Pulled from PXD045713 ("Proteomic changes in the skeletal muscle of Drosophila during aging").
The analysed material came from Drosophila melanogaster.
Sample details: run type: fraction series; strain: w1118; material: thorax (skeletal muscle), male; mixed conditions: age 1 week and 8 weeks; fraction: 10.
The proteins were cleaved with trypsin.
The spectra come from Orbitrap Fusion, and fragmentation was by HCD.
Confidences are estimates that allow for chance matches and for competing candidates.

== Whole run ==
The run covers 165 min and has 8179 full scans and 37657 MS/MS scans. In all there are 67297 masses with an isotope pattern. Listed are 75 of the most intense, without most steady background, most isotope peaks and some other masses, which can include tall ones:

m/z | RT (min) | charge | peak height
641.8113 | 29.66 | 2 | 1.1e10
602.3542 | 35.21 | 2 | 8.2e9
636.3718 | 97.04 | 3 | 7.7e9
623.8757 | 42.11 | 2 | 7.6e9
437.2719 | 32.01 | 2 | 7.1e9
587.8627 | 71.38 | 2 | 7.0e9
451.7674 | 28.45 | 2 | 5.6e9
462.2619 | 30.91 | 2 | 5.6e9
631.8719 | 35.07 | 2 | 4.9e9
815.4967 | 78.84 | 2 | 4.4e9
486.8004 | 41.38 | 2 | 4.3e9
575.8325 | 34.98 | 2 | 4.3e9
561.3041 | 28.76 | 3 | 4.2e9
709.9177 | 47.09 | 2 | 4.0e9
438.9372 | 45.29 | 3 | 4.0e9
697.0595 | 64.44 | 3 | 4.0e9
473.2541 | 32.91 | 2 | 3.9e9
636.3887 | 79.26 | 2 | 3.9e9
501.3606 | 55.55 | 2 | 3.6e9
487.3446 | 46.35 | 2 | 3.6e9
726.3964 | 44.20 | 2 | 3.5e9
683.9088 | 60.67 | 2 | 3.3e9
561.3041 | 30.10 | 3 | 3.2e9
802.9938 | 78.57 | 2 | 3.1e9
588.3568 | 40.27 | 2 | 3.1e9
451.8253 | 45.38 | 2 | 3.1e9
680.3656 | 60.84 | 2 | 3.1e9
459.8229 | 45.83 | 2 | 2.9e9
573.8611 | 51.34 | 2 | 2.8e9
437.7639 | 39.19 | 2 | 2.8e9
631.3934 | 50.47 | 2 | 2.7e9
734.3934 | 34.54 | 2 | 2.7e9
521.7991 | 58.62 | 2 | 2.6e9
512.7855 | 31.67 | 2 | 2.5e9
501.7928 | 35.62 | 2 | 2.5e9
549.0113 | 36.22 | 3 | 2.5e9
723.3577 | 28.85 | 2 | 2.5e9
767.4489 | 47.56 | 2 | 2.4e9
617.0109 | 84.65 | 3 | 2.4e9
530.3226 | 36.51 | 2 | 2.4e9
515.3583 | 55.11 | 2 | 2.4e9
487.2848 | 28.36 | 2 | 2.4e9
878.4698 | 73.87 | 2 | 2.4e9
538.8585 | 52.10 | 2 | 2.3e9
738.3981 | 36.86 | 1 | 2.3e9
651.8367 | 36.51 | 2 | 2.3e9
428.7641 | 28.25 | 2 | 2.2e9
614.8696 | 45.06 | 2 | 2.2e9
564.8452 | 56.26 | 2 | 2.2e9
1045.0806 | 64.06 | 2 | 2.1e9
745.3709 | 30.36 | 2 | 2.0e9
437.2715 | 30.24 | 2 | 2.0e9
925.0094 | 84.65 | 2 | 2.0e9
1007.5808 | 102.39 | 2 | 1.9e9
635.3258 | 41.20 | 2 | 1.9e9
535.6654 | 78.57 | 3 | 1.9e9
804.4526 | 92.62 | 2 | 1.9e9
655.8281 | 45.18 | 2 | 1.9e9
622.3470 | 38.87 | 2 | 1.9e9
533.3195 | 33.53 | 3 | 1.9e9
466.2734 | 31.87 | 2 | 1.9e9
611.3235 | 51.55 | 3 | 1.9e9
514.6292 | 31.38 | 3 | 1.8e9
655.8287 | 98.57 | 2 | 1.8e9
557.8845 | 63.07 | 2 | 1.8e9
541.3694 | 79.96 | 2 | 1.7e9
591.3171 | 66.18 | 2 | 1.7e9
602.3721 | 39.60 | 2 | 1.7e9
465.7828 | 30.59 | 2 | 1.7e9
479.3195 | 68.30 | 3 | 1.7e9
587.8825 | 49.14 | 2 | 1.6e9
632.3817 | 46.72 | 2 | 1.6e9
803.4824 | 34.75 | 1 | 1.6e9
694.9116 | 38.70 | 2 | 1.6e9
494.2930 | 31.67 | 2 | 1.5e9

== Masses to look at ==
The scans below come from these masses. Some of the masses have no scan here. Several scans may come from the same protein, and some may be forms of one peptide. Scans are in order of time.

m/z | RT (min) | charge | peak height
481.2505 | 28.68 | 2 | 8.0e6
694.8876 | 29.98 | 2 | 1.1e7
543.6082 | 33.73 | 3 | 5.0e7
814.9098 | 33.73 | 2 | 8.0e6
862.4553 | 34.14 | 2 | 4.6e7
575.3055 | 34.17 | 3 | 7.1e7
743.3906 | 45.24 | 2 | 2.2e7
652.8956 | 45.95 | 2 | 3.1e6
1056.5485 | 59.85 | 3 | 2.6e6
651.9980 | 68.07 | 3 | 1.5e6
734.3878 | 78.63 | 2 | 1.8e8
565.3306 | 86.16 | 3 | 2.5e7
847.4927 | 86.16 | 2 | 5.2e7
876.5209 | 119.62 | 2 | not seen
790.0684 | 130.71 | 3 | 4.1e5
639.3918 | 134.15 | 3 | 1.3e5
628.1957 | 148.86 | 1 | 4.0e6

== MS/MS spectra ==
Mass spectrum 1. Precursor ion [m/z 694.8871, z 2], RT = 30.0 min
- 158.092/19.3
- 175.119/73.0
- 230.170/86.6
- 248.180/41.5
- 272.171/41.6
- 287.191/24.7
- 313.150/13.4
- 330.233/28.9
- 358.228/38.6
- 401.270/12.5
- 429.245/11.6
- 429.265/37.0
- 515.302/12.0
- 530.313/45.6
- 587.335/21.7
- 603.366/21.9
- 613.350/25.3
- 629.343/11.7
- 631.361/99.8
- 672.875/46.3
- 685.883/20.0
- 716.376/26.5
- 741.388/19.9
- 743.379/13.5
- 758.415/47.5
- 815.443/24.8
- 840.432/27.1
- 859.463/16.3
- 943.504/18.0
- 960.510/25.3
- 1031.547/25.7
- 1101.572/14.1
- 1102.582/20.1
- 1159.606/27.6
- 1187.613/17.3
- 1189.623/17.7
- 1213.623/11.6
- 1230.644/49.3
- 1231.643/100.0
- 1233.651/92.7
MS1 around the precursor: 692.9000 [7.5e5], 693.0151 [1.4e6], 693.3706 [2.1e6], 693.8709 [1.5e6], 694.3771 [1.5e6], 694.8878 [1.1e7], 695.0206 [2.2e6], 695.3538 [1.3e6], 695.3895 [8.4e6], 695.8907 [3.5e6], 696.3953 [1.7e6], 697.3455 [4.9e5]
Top hit: [+229.1629]-GAATTPSQTGLR (99%)
From: PH and SEC7 domain-containing protein (Efa6, E1JIT7)
What each peak is: y1-NH3 158.09 | y1 175.12 | tag ion 230.17 | b1 287.19 | internal-PSQ 313.15 | a2 330.23 | b2 358.23 | a3 401.27 | y4-NH3 429.25 | b3 429.27 | b4 530.31 | a5 603.37 | b5-H2O 613.35 | b5 631.36 | parent-H2O(2+) 685.88 | y7-NH3 741.39 | y7 758.42 | b7 815.44 | y8 859.46 | b8 943.50 | y9 960.51 | y10 1031.55 | b10 1101.57 | y11 1102.58

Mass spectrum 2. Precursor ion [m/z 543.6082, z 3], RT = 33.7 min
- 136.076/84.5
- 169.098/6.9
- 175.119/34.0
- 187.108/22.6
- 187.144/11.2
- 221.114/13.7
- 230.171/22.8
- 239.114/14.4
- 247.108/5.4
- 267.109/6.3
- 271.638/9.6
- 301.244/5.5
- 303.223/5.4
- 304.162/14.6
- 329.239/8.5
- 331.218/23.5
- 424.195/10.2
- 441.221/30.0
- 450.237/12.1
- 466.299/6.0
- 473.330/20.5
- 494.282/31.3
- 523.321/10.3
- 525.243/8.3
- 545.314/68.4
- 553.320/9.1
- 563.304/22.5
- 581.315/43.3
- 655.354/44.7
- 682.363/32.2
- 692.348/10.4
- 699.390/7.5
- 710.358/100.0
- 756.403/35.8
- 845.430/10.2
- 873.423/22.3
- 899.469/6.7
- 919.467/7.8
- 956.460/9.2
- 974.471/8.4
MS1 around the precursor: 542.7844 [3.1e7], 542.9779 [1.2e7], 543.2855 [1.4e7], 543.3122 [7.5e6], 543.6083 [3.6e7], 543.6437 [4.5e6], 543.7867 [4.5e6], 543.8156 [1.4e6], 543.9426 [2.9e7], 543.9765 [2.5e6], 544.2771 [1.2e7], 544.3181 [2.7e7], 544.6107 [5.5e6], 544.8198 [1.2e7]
Top hit: [+229.1629]-TYSEYTLTHER (99%)
From: FI07321p (CG14830-RA, Q8SYN3)
What each peak is: imm(Y) 136.08 | y1 175.12 | y3(2+) 221.11 | tag ion 230.17 | internal-TH 239.11 | internal-HE 267.11 | y4(2+) 271.64 | a1 303.22 | y2 304.16 | b1 331.22 | y3-NH3 424.20 | y3 441.22 | b2 494.28 | y4-NH3 525.24 | a3 553.32 | b3-H2O 563.30 | b3 581.32 | y5 655.35 | a4 682.36 | b4-H2O 692.35 | b4 710.36 | y6 756.40 | a5 845.43 | b5 873.42 | y7 919.47 | b6-H2O 956.46 | b6 974.47

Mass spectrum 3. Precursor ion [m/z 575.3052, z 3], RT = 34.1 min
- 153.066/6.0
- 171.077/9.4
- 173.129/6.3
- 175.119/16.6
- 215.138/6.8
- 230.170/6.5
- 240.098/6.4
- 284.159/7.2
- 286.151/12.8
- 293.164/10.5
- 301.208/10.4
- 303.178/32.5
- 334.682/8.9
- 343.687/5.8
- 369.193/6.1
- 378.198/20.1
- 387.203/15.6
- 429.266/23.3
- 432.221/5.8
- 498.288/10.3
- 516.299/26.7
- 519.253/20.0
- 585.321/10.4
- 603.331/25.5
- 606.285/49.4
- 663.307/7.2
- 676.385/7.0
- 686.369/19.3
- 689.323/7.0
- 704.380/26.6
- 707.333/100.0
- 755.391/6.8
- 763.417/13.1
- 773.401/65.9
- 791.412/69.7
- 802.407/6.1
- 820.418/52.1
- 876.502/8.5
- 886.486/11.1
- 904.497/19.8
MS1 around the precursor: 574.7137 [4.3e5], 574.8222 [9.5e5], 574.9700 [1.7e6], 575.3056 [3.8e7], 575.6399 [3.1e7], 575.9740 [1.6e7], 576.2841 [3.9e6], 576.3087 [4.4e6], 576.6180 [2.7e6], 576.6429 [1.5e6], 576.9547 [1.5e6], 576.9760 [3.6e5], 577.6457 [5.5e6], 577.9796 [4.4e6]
Top hit: [+229.1629]-AQSSTSIITSSEQR (99%)
From: 3',5'-cyclic-AMP phosphodiesterase (dnc, P12252)
What each peak is: y1 175.12 | internal-IT 215.14 | tag ion 230.17 | y2-NH3 286.15 | b1 301.21 | y2 303.18 | b2 429.27 | y3 432.22 | b3-H2O 498.29 | b3 516.30 | y4 519.25 | b4-H2O 585.32 | b4 603.33 | y5 606.29 | a5 676.39 | b5-H2O 686.37 | y6-H2O 689.32 | b5 704.38 | y6 707.33 | a6 763.42 | b6-H2O 773.40 | b6 791.41 | y7-H2O 802.41 | y7 820.42 | a7 876.50 | b7-H2O 886.49 | b7 904.50

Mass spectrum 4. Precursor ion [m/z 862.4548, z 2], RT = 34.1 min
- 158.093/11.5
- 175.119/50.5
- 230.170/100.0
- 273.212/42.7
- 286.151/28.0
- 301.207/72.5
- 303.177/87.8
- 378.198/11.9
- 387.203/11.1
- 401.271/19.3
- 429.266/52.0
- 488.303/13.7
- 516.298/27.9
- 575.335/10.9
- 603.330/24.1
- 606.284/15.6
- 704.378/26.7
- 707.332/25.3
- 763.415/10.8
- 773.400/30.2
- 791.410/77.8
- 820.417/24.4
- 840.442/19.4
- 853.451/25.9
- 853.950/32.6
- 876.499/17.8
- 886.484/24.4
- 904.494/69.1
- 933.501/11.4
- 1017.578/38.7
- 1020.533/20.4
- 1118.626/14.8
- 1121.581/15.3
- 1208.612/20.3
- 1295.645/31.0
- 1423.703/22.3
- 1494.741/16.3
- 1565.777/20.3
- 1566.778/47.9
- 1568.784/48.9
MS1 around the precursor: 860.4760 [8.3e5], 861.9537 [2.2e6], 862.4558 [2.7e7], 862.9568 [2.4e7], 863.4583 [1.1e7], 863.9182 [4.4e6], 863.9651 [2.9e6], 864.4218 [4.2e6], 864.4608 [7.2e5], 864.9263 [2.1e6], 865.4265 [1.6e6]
The same neutral mass as scan 3, in a different charge state and at about the same time. Shared peaks include scan 3's b5, b6, b7, y1, y2, y5, y6 and y7.
Top hit: [+229.1629]-AQSSTSIITSSEQR (99%)
From: 3',5'-cyclic-AMP phosphodiesterase (dnc, P12252)
What each peak is: y1-NH3 158.09 | y1 175.12 | tag ion 230.17 | a1 273.21 | y2-NH3 286.15 | b1 301.21 | y2 303.18 | a2 401.27 | b2 429.27 | a3 488.30 | b3 516.30 | a4 575.34 | b4 603.33 | y5 606.28 | b5 704.38 | y6 707.33 | a6 763.42 | b6-H2O 773.40 | b6 791.41 | y7 820.42 | parent-H2O(2+) 853.45 | parent-NH3(2+) 853.95 | a7 876.50 | b7-H2O 886.48 | b7 904.49 | y8 933.50 | b8 1017.58 | y9 1020.53 | b9 1118.63 | y10 1121.58 | y11 1208.61 | y12 1295.65 | y13 1423.70

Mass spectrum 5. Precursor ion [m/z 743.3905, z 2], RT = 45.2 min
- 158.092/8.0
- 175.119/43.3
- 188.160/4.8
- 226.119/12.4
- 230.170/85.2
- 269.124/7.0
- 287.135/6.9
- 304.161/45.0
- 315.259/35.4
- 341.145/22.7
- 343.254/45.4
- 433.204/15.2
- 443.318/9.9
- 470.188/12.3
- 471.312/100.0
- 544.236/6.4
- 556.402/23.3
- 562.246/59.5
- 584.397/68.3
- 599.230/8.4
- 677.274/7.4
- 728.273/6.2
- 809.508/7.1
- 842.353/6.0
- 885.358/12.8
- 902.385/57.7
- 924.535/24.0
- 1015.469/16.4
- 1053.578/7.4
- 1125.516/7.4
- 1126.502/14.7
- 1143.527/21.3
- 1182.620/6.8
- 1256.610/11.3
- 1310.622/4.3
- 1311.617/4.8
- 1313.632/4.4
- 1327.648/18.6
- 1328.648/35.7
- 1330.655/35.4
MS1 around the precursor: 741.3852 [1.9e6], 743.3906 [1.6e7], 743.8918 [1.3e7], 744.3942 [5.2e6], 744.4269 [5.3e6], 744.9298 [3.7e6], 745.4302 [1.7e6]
Top hit: [+229.1629]-IQLPQDEEER (99%)
From: Uncharacterized protein, isoform D (CG15655, Q9W2L7)
What each peak is: y1-NH3 158.09 | y1 175.12 | internal-PQ 226.12 | tag ion 230.17 | y2-NH3 287.14 | y2 304.16 | a1 315.26 | internal-PQD 341.15 | b1 343.25 | y3 433.20 | a2 443.32 | internal-PQDE 470.19 | b2 471.31 | y4-H2O 544.24 | a3 556.40 | y4 562.25 | b3 584.40 | internal-PQDEE 599.23 | y5 677.27 | internal-PQDEEE 728.27 | b5 809.51 | y7-NH3 885.36 | y7 902.39 | b6 924.54 | y8 1015.47 | b7 1053.58 | y9-H2O 1125.52 | y9-NH3 1126.50 | y9 1143.53 | b8 1182.62

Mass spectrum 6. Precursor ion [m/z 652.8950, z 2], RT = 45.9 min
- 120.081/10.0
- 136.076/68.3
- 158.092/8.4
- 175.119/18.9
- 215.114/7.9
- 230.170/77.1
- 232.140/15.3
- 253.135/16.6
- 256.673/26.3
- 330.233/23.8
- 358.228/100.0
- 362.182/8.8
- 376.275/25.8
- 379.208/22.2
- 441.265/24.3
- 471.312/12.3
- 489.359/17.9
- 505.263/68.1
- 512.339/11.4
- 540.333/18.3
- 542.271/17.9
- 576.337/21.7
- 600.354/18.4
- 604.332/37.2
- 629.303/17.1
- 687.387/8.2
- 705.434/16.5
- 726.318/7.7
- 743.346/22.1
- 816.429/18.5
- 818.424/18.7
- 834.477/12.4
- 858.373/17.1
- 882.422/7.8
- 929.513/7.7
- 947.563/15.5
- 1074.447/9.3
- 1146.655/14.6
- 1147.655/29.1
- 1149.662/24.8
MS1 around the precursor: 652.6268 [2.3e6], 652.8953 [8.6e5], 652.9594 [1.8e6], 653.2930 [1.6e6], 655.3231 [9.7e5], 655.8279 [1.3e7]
Top hit: [+229.1629]-QLESELK[+229.1629] (99%)
From: Dilute class unconventional myosin, isoform C (didum, A1Z6Z8)
What each peak is: tag ion 230.17 | a1 330.23 | b1 358.23 | y1 376.28 | b2 471.31 | y2 489.36 | b3 600.35 | b4 687.39 | y4 705.43 | b5 816.43 | y5 834.48 | b6 929.51 | y6 947.56
Likely interfering peptide: [+229.1629]-QM[+15.9949]VYDSEDNSYFGR (3+, m/z 652.63): y1 175.12 | y2 232.14 | y3 379.21 | b2 505.26 | y4 542.27 | b3 604.33 | y5 629.30 | y6 743.35 | y7 858.37 | b5 882.42 | y9 1074.45

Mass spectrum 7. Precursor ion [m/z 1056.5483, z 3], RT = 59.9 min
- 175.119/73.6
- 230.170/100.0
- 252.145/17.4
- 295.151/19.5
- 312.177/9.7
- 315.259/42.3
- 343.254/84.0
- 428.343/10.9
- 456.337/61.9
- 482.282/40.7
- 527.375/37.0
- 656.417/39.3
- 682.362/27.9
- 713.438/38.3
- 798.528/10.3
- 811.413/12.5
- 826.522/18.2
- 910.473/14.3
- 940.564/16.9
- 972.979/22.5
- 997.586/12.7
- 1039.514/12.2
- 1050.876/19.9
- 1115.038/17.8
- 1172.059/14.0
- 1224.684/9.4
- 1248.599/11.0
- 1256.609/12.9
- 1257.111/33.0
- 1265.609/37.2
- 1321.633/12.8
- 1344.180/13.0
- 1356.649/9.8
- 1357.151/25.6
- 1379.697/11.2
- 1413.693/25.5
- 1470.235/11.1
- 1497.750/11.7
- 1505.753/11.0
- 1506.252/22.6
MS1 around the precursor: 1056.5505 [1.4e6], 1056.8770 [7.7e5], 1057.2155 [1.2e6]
Top hit: [+229.1629]-LLAEGINGPEGHELSRPEEVEAEAVHR (99%)
From: dihydropyrimidinase (CRMP, Q8IPQ2)
What each peak is: y1 175.12 | tag ion 230.17 | y2-NH3 295.15 | y2 312.18 | a1 315.26 | b1 343.25 | a2 428.34 | b2 456.34 | y4 482.28 | b3 527.38 | b4 656.42 | y6 682.36 | b5 713.44 | a6 798.53 | b6 826.52 | y8 910.47 | b7 940.56 | y17(2+) 972.98 | b8 997.59 | y9 1039.51 | parent-NH3(3+) 1050.88 | y23(2+) 1256.61 | y23(2+) isotope 1257.11 | y11 1265.61 | y25(2+) 1356.65 | y25(2+) isotope 1357.15

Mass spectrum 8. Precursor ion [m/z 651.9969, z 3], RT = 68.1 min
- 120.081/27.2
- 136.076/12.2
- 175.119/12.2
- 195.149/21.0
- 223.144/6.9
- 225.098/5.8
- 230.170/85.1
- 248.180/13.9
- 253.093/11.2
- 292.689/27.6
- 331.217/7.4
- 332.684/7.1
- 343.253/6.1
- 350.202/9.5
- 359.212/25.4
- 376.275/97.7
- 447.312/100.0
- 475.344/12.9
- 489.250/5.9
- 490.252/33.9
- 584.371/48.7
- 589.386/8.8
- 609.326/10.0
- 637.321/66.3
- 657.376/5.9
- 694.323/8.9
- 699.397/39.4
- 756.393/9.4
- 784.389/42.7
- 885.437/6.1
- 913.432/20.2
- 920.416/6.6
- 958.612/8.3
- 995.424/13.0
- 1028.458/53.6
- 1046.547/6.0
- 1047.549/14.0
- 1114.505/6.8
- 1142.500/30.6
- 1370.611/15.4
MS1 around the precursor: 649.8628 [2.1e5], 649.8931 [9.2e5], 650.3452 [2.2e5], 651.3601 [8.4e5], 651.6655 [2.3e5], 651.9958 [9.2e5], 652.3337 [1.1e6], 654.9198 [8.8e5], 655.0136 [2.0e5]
Top hit: [+229.1629]-EMFFEDNIDHAK[+229.1629] (99%)
From: poly(A)-specific ribonuclease (Pop2, A0A6M3Q6V5)
What each peak is: imm(F) 120.08 | internal-DH-CO 225.10 | tag ion 230.17 | internal-DH 253.09 | y3(2+) 292.69 | a1 331.22 | y4(2+) 350.20 | b1 359.21 | y1 376.28 | y2 447.31 | b2 490.25 | y3 584.37 | a3 609.33 | b3 637.32 | y4 699.40 | a4 756.39 | b4 784.39 | a5 885.44 | b5 913.43 | b6 1028.46 | a7 1114.51 | b7 1142.50 | b9 1370.61

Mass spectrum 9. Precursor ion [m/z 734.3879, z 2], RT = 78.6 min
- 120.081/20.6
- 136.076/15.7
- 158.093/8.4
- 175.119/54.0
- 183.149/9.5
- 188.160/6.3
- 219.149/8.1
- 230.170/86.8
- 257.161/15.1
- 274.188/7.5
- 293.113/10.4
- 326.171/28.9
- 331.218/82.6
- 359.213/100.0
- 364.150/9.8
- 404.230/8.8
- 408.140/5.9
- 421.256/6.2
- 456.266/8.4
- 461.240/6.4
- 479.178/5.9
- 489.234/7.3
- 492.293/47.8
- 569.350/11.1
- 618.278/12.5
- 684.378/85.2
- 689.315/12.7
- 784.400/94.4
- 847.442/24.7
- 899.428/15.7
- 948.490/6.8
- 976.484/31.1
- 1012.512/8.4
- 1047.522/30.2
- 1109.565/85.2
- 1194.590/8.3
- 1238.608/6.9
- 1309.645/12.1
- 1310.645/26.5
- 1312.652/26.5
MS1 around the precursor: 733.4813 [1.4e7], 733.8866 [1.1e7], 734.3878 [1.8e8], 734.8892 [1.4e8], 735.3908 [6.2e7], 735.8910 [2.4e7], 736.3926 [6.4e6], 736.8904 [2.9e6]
Top hit: [+229.1629]-EPLDYEAFVR (99%)
From: MIP03207p (CT39356, Q9VG88)
What each peak is: imm(F) 120.08 | imm(Y) 136.08 | y1-NH3 158.09 | y1 175.12 | tag ion 230.17 | y2-NH3 257.16 | y2 274.19 | internal-YE 293.11 | internal-PLD 326.17 | a1 331.22 | b1 359.21 | internal-YEA 364.15 | y3-NH3 404.23 | internal-DYE 408.14 | y3 421.26 | b2 456.27 | internal-DYEA 479.18 | internal-PLDY 489.23 | y4 492.29 | b3 569.35 | internal-PLDYE 618.28 | b4 684.38 | internal-PLDYEA 689.32 | y6 784.40 | b5 847.44 | y7 899.43 | a6 948.49 | b6 976.48 | y8 1012.51 | b7 1047.52 | y9 1109.57 | b8 1194.59

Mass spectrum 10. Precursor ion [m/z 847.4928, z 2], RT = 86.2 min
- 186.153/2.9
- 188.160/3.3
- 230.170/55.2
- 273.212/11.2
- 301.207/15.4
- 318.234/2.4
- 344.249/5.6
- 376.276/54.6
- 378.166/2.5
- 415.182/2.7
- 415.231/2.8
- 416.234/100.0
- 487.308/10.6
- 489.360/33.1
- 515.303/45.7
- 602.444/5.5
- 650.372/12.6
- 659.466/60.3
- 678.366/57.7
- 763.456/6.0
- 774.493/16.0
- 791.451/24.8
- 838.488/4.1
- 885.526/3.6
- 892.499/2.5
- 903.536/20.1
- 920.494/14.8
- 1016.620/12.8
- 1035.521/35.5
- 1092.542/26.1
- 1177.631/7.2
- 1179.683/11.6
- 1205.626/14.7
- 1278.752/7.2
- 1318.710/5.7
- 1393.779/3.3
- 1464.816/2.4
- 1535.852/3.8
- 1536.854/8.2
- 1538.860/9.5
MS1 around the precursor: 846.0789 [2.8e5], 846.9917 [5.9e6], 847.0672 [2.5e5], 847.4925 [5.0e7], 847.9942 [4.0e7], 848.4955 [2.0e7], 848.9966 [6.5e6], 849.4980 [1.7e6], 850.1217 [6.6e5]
Top hit: [+229.1629]-ADVYIEDGIIK[+229.1629] (99%)
From: dihydropyrimidinase (CRMP, Q8IPQ2)
What each peak is: tag ion 230.17 | a1 273.21 | b1 301.21 | y1 376.28 | internal-DVY 378.17 | internal-IEDG 415.18 | b2 416.23 | a3 487.31 | y2 489.36 | b3 515.30 | y3 602.44 | a4 650.37 | y4 659.47 | b4 678.37 | a5 763.46 | y5 774.49 | b5 791.45 | parent-H2O(2+) 838.49 | y6-H2O 885.53 | a6 892.50 | y6 903.54 | b6 920.49 | y7 1016.62 | b7 1035.52 | b8 1092.54 | a9 1177.63 | y8 1179.68 | b9 1205.63 | y9 1278.75 | b10 1318.71 | y10 1393.78

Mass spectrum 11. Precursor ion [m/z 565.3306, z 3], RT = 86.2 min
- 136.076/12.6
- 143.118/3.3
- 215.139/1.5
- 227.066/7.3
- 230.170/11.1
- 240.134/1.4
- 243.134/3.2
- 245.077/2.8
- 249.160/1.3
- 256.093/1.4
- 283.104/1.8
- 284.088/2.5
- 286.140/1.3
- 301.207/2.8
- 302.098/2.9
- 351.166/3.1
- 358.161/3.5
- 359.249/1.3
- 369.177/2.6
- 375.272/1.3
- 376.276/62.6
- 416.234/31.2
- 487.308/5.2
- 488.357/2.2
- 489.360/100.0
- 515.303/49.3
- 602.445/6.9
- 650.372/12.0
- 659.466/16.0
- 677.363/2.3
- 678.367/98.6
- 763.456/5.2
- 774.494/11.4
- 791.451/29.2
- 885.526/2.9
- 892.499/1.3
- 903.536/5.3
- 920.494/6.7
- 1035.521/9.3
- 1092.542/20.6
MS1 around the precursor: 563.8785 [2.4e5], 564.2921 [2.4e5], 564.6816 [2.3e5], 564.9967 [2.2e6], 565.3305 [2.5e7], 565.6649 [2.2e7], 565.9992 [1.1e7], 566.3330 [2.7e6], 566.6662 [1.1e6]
The same neutral mass as scan 10, in a different charge state and at about the same time. The peaks in common include that scan's b7, b8, y1, y2, y3, y4, y5 and y6.
Top hit: [+229.1629]-ADVYIEDGIIK[+229.1629] (99%)
From: dihydropyrimidinase (CRMP, Q8IPQ2)
What each peak is: imm(Y) 136.08 | internal-IE-CO 215.14 | internal-ED-H2O 227.07 | tag ion 230.17 | internal-IE 243.13 | internal-ED 245.08 | internal-EDG-H2O 284.09 | internal-DGI 286.14 | b1 301.21 | internal-EDG 302.10 | internal-IED 358.16 | y1-NH3 359.25 | y1 376.28 | b2 416.23 | a3 487.31 | y2 489.36 | b3 515.30 | y3 602.45 | a4 650.37 | y4 659.47 | b4 678.37 | a5 763.46 | y5 774.49 | b5 791.45 | y6-H2O 885.53 | a6 892.50 | y6 903.54 | b6 920.49 | b7 1035.52 | b8 1092.54

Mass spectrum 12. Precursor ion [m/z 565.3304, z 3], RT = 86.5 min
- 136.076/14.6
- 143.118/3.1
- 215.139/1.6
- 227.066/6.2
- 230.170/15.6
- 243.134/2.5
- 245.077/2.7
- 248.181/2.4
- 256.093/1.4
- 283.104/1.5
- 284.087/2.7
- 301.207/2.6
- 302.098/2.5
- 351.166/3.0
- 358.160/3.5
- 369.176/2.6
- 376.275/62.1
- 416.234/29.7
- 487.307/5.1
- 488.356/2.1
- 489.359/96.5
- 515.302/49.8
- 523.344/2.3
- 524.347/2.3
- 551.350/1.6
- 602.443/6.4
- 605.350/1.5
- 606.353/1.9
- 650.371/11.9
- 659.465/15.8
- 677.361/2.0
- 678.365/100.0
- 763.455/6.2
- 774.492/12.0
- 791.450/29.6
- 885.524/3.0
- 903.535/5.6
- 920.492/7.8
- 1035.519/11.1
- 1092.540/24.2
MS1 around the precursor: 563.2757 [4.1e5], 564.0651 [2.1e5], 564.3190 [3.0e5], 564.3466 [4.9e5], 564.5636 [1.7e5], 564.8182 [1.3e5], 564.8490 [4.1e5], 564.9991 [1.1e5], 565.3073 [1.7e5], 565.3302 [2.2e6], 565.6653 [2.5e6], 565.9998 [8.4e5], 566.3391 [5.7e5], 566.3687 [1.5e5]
Same precursor as scan 11 and at about the same time. Shared peaks include that scan's b7, b8, y1, y2, y3, y4, y5 and y6.
Top hit: [+229.1629]-ADVYIEDGIIK[+229.1629] (99%)
From: dihydropyrimidinase (CRMP, Q8IPQ2)
What each peak is: imm(Y) 136.08 | internal-IE-CO 215.14 | internal-ED-H2O 227.07 | tag ion 230.17 | internal-IE 243.13 | internal-ED 245.08 | internal-EDG-H2O 284.09 | b1 301.21 | internal-EDG 302.10 | internal-IED 358.16 | y1 376.28 | b2 416.23 | a3 487.31 | y2 489.36 | b3 515.30 | y3 602.44 | a4 650.37 | y4 659.47 | b4 678.37 | a5 763.46 | y5 774.49 | b5 791.45 | y6-H2O 885.52 | y6 903.54 | b6 920.49 | b7 1035.52 | b8 1092.54

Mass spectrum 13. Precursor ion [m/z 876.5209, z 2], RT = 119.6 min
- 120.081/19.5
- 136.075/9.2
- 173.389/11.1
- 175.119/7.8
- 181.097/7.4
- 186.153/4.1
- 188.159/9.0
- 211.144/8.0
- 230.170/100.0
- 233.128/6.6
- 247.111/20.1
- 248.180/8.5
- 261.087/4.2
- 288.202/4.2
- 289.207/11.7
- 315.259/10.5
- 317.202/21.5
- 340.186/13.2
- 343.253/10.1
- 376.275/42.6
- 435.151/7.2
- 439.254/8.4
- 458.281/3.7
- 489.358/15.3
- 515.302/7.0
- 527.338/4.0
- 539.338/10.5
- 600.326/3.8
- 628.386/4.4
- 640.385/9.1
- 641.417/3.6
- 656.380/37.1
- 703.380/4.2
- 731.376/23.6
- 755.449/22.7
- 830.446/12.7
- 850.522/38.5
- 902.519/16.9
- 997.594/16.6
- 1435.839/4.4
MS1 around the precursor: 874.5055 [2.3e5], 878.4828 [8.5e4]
Top hit: [+229.1629]-SPLEVFPLTYK[+229.1629] (99%)
From: MYND-type zinc finger-containing chromatin reader Zmynd8 (Zmynd8, Q7KRS9)
What each peak is: imm(F) 120.08 | imm(Y) 136.08 | internal-PL 211.14 | tag ion 230.17 | a1 289.21 | b1 317.20 | internal-PLE 340.19 | y1 376.28 | internal-PLEV 439.25 | b3 527.34 | y2 539.34 | a4 628.39 | y3 640.39 | b4 656.38 | b5 755.45 | y5 850.52 | b6 902.52 | y6 997.59 | y10 1435.84

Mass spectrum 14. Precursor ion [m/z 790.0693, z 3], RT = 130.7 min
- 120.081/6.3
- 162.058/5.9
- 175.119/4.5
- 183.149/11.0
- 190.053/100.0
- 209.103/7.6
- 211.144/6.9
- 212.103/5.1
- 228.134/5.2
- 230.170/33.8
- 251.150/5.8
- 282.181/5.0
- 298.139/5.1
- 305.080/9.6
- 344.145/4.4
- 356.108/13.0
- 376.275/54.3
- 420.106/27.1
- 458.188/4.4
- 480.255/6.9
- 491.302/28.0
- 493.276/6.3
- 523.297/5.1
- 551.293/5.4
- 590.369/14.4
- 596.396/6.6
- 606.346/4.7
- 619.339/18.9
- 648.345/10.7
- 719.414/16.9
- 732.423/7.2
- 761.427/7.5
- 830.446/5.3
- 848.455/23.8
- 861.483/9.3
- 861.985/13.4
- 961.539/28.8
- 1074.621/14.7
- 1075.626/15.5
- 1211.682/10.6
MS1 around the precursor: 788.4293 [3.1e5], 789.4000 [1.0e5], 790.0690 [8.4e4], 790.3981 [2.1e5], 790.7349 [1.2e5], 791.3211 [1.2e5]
Top hit: [+42.0106]-M[+15.9949]DDLNPLAGTAHLLEEVDK[+229.1629] (99%)
From: U6 snRNA-associated Sm-like protein LSm1 (CG4279, Q4V6R8)
What each peak is: a1 162.06 | internal-PL-CO 183.15 | b1 190.05 | internal-AH 209.10 | internal-PL 211.14 | internal-NP 212.10 | internal-LN 228.13 | tag ion 230.17 | internal-HL 251.15 | internal-PLA 282.18 | b2 305.08 | internal-DDL 344.15 | b3-CH4SO 356.11 | y1 376.28 | b3 420.11 | internal-DDLN 458.19 | y2 491.30 | internal-HLLE 493.28 | y3 590.37 | y8(2+) 606.35 | y4 719.41 | y5-H2O 830.45 | y5 848.46 | y14(2+) 861.48 | y14(2+) isotope 861.99 | y6 961.54 | y7 1074.62 | y7 isotope 1075.63 | y8 1211.68

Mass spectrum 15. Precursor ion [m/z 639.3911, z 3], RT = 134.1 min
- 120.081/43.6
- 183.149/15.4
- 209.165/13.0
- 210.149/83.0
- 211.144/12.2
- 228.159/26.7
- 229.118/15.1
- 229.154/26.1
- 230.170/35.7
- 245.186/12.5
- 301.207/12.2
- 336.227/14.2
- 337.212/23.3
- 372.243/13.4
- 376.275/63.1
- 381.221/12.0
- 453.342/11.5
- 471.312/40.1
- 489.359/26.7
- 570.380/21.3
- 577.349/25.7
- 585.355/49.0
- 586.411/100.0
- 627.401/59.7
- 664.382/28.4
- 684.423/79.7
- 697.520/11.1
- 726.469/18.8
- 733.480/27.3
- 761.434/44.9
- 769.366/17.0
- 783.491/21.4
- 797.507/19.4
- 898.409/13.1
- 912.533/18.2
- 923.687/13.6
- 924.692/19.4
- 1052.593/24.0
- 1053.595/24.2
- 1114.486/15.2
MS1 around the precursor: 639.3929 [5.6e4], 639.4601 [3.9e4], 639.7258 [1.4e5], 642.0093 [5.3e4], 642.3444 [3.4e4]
Top hit: [+229.1629]-ALNGVIDASLFPLK[+229.1629] (98%)
From: Menin (Mnn1, Q9VM47)
What each peak is: imm(F) 120.08 | internal-PL-CO 183.15 | internal-PL 211.14 | internal-ID 229.12 | tag ion 230.17 | y2(2+) 245.19 | b1 301.21 | y1 376.28 | y2 489.36 | b4 585.36 | y3 586.41 | b5 684.42 | y4 733.48 | b6 797.51 | b7 912.53 | b9-H2O 1052.59 | b9-H2O isotope 1053.60

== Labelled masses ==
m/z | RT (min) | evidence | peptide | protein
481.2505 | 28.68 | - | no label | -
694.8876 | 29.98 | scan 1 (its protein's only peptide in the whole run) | [+229.1629]-GAATTPSQTGLR | Efa6 (rests on one peptide)
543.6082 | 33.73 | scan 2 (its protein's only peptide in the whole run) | [+229.1629]-TYSEYTLTHER | FI07321p (Q8SYN3) (rests on one peptide)
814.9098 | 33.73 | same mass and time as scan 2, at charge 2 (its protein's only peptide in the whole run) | [+229.1629]-TYSEYTLTHER | FI07321p (Q8SYN3) (rests on one peptide)
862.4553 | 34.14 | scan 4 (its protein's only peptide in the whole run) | [+229.1629]-AQSSTSIITSSEQR | dnc (rests on one peptide)
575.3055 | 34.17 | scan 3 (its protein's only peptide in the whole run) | [+229.1629]-AQSSTSIITSSEQR | dnc (rests on one peptide)
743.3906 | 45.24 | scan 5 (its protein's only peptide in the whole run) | [+229.1629]-IQLPQDEEER | Uncharacterized protein, isoform D (Q9W2L7) (rests on one peptide)
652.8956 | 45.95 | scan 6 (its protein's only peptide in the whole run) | [+229.1629]-QLESELK[+229.1629] | didum (rests on one peptide)
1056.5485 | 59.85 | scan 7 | [+229.1629]-LLAEGINGPEGHELSRPEEVEAEAVHR | CRMP
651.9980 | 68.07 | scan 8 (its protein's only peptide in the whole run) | [+229.1629]-EMFFEDNIDHAK[+229.1629] | Pop2 (rests on one peptide)
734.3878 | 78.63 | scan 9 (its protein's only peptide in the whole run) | [+229.1629]-EPLDYEAFVR | MIP03207p (Q9VG88) (rests on one peptide)
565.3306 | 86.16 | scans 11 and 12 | [+229.1629]-ADVYIEDGIIK[+229.1629] | CRMP
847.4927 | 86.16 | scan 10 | [+229.1629]-ADVYIEDGIIK[+229.1629] | CRMP
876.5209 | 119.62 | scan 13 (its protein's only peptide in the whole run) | [+229.1629]-SPLEVFPLTYK[+229.1629] | Zmynd8 (rests on one peptide)
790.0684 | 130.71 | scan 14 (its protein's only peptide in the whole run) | [+42.0106]-M[+15.9949]DDLNPLAGTAHLLEEVDK[+229.1629] | U6 snRNA-associated Sm-like protein LSm1 (Q4V6R8) (rests on one peptide)
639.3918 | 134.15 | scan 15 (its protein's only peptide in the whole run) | [+229.1629]-ALNGVIDASLFPLK[+229.1629] | Mnn1 (rests on one peptide)
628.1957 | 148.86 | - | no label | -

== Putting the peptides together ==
- Scans 7, 10, 11 and 12: 2 peptides of dihydropyrimidinase (CRMP, Q8IPQ2). These scans cover residues 38-48 and 219-245 of its 594 residues.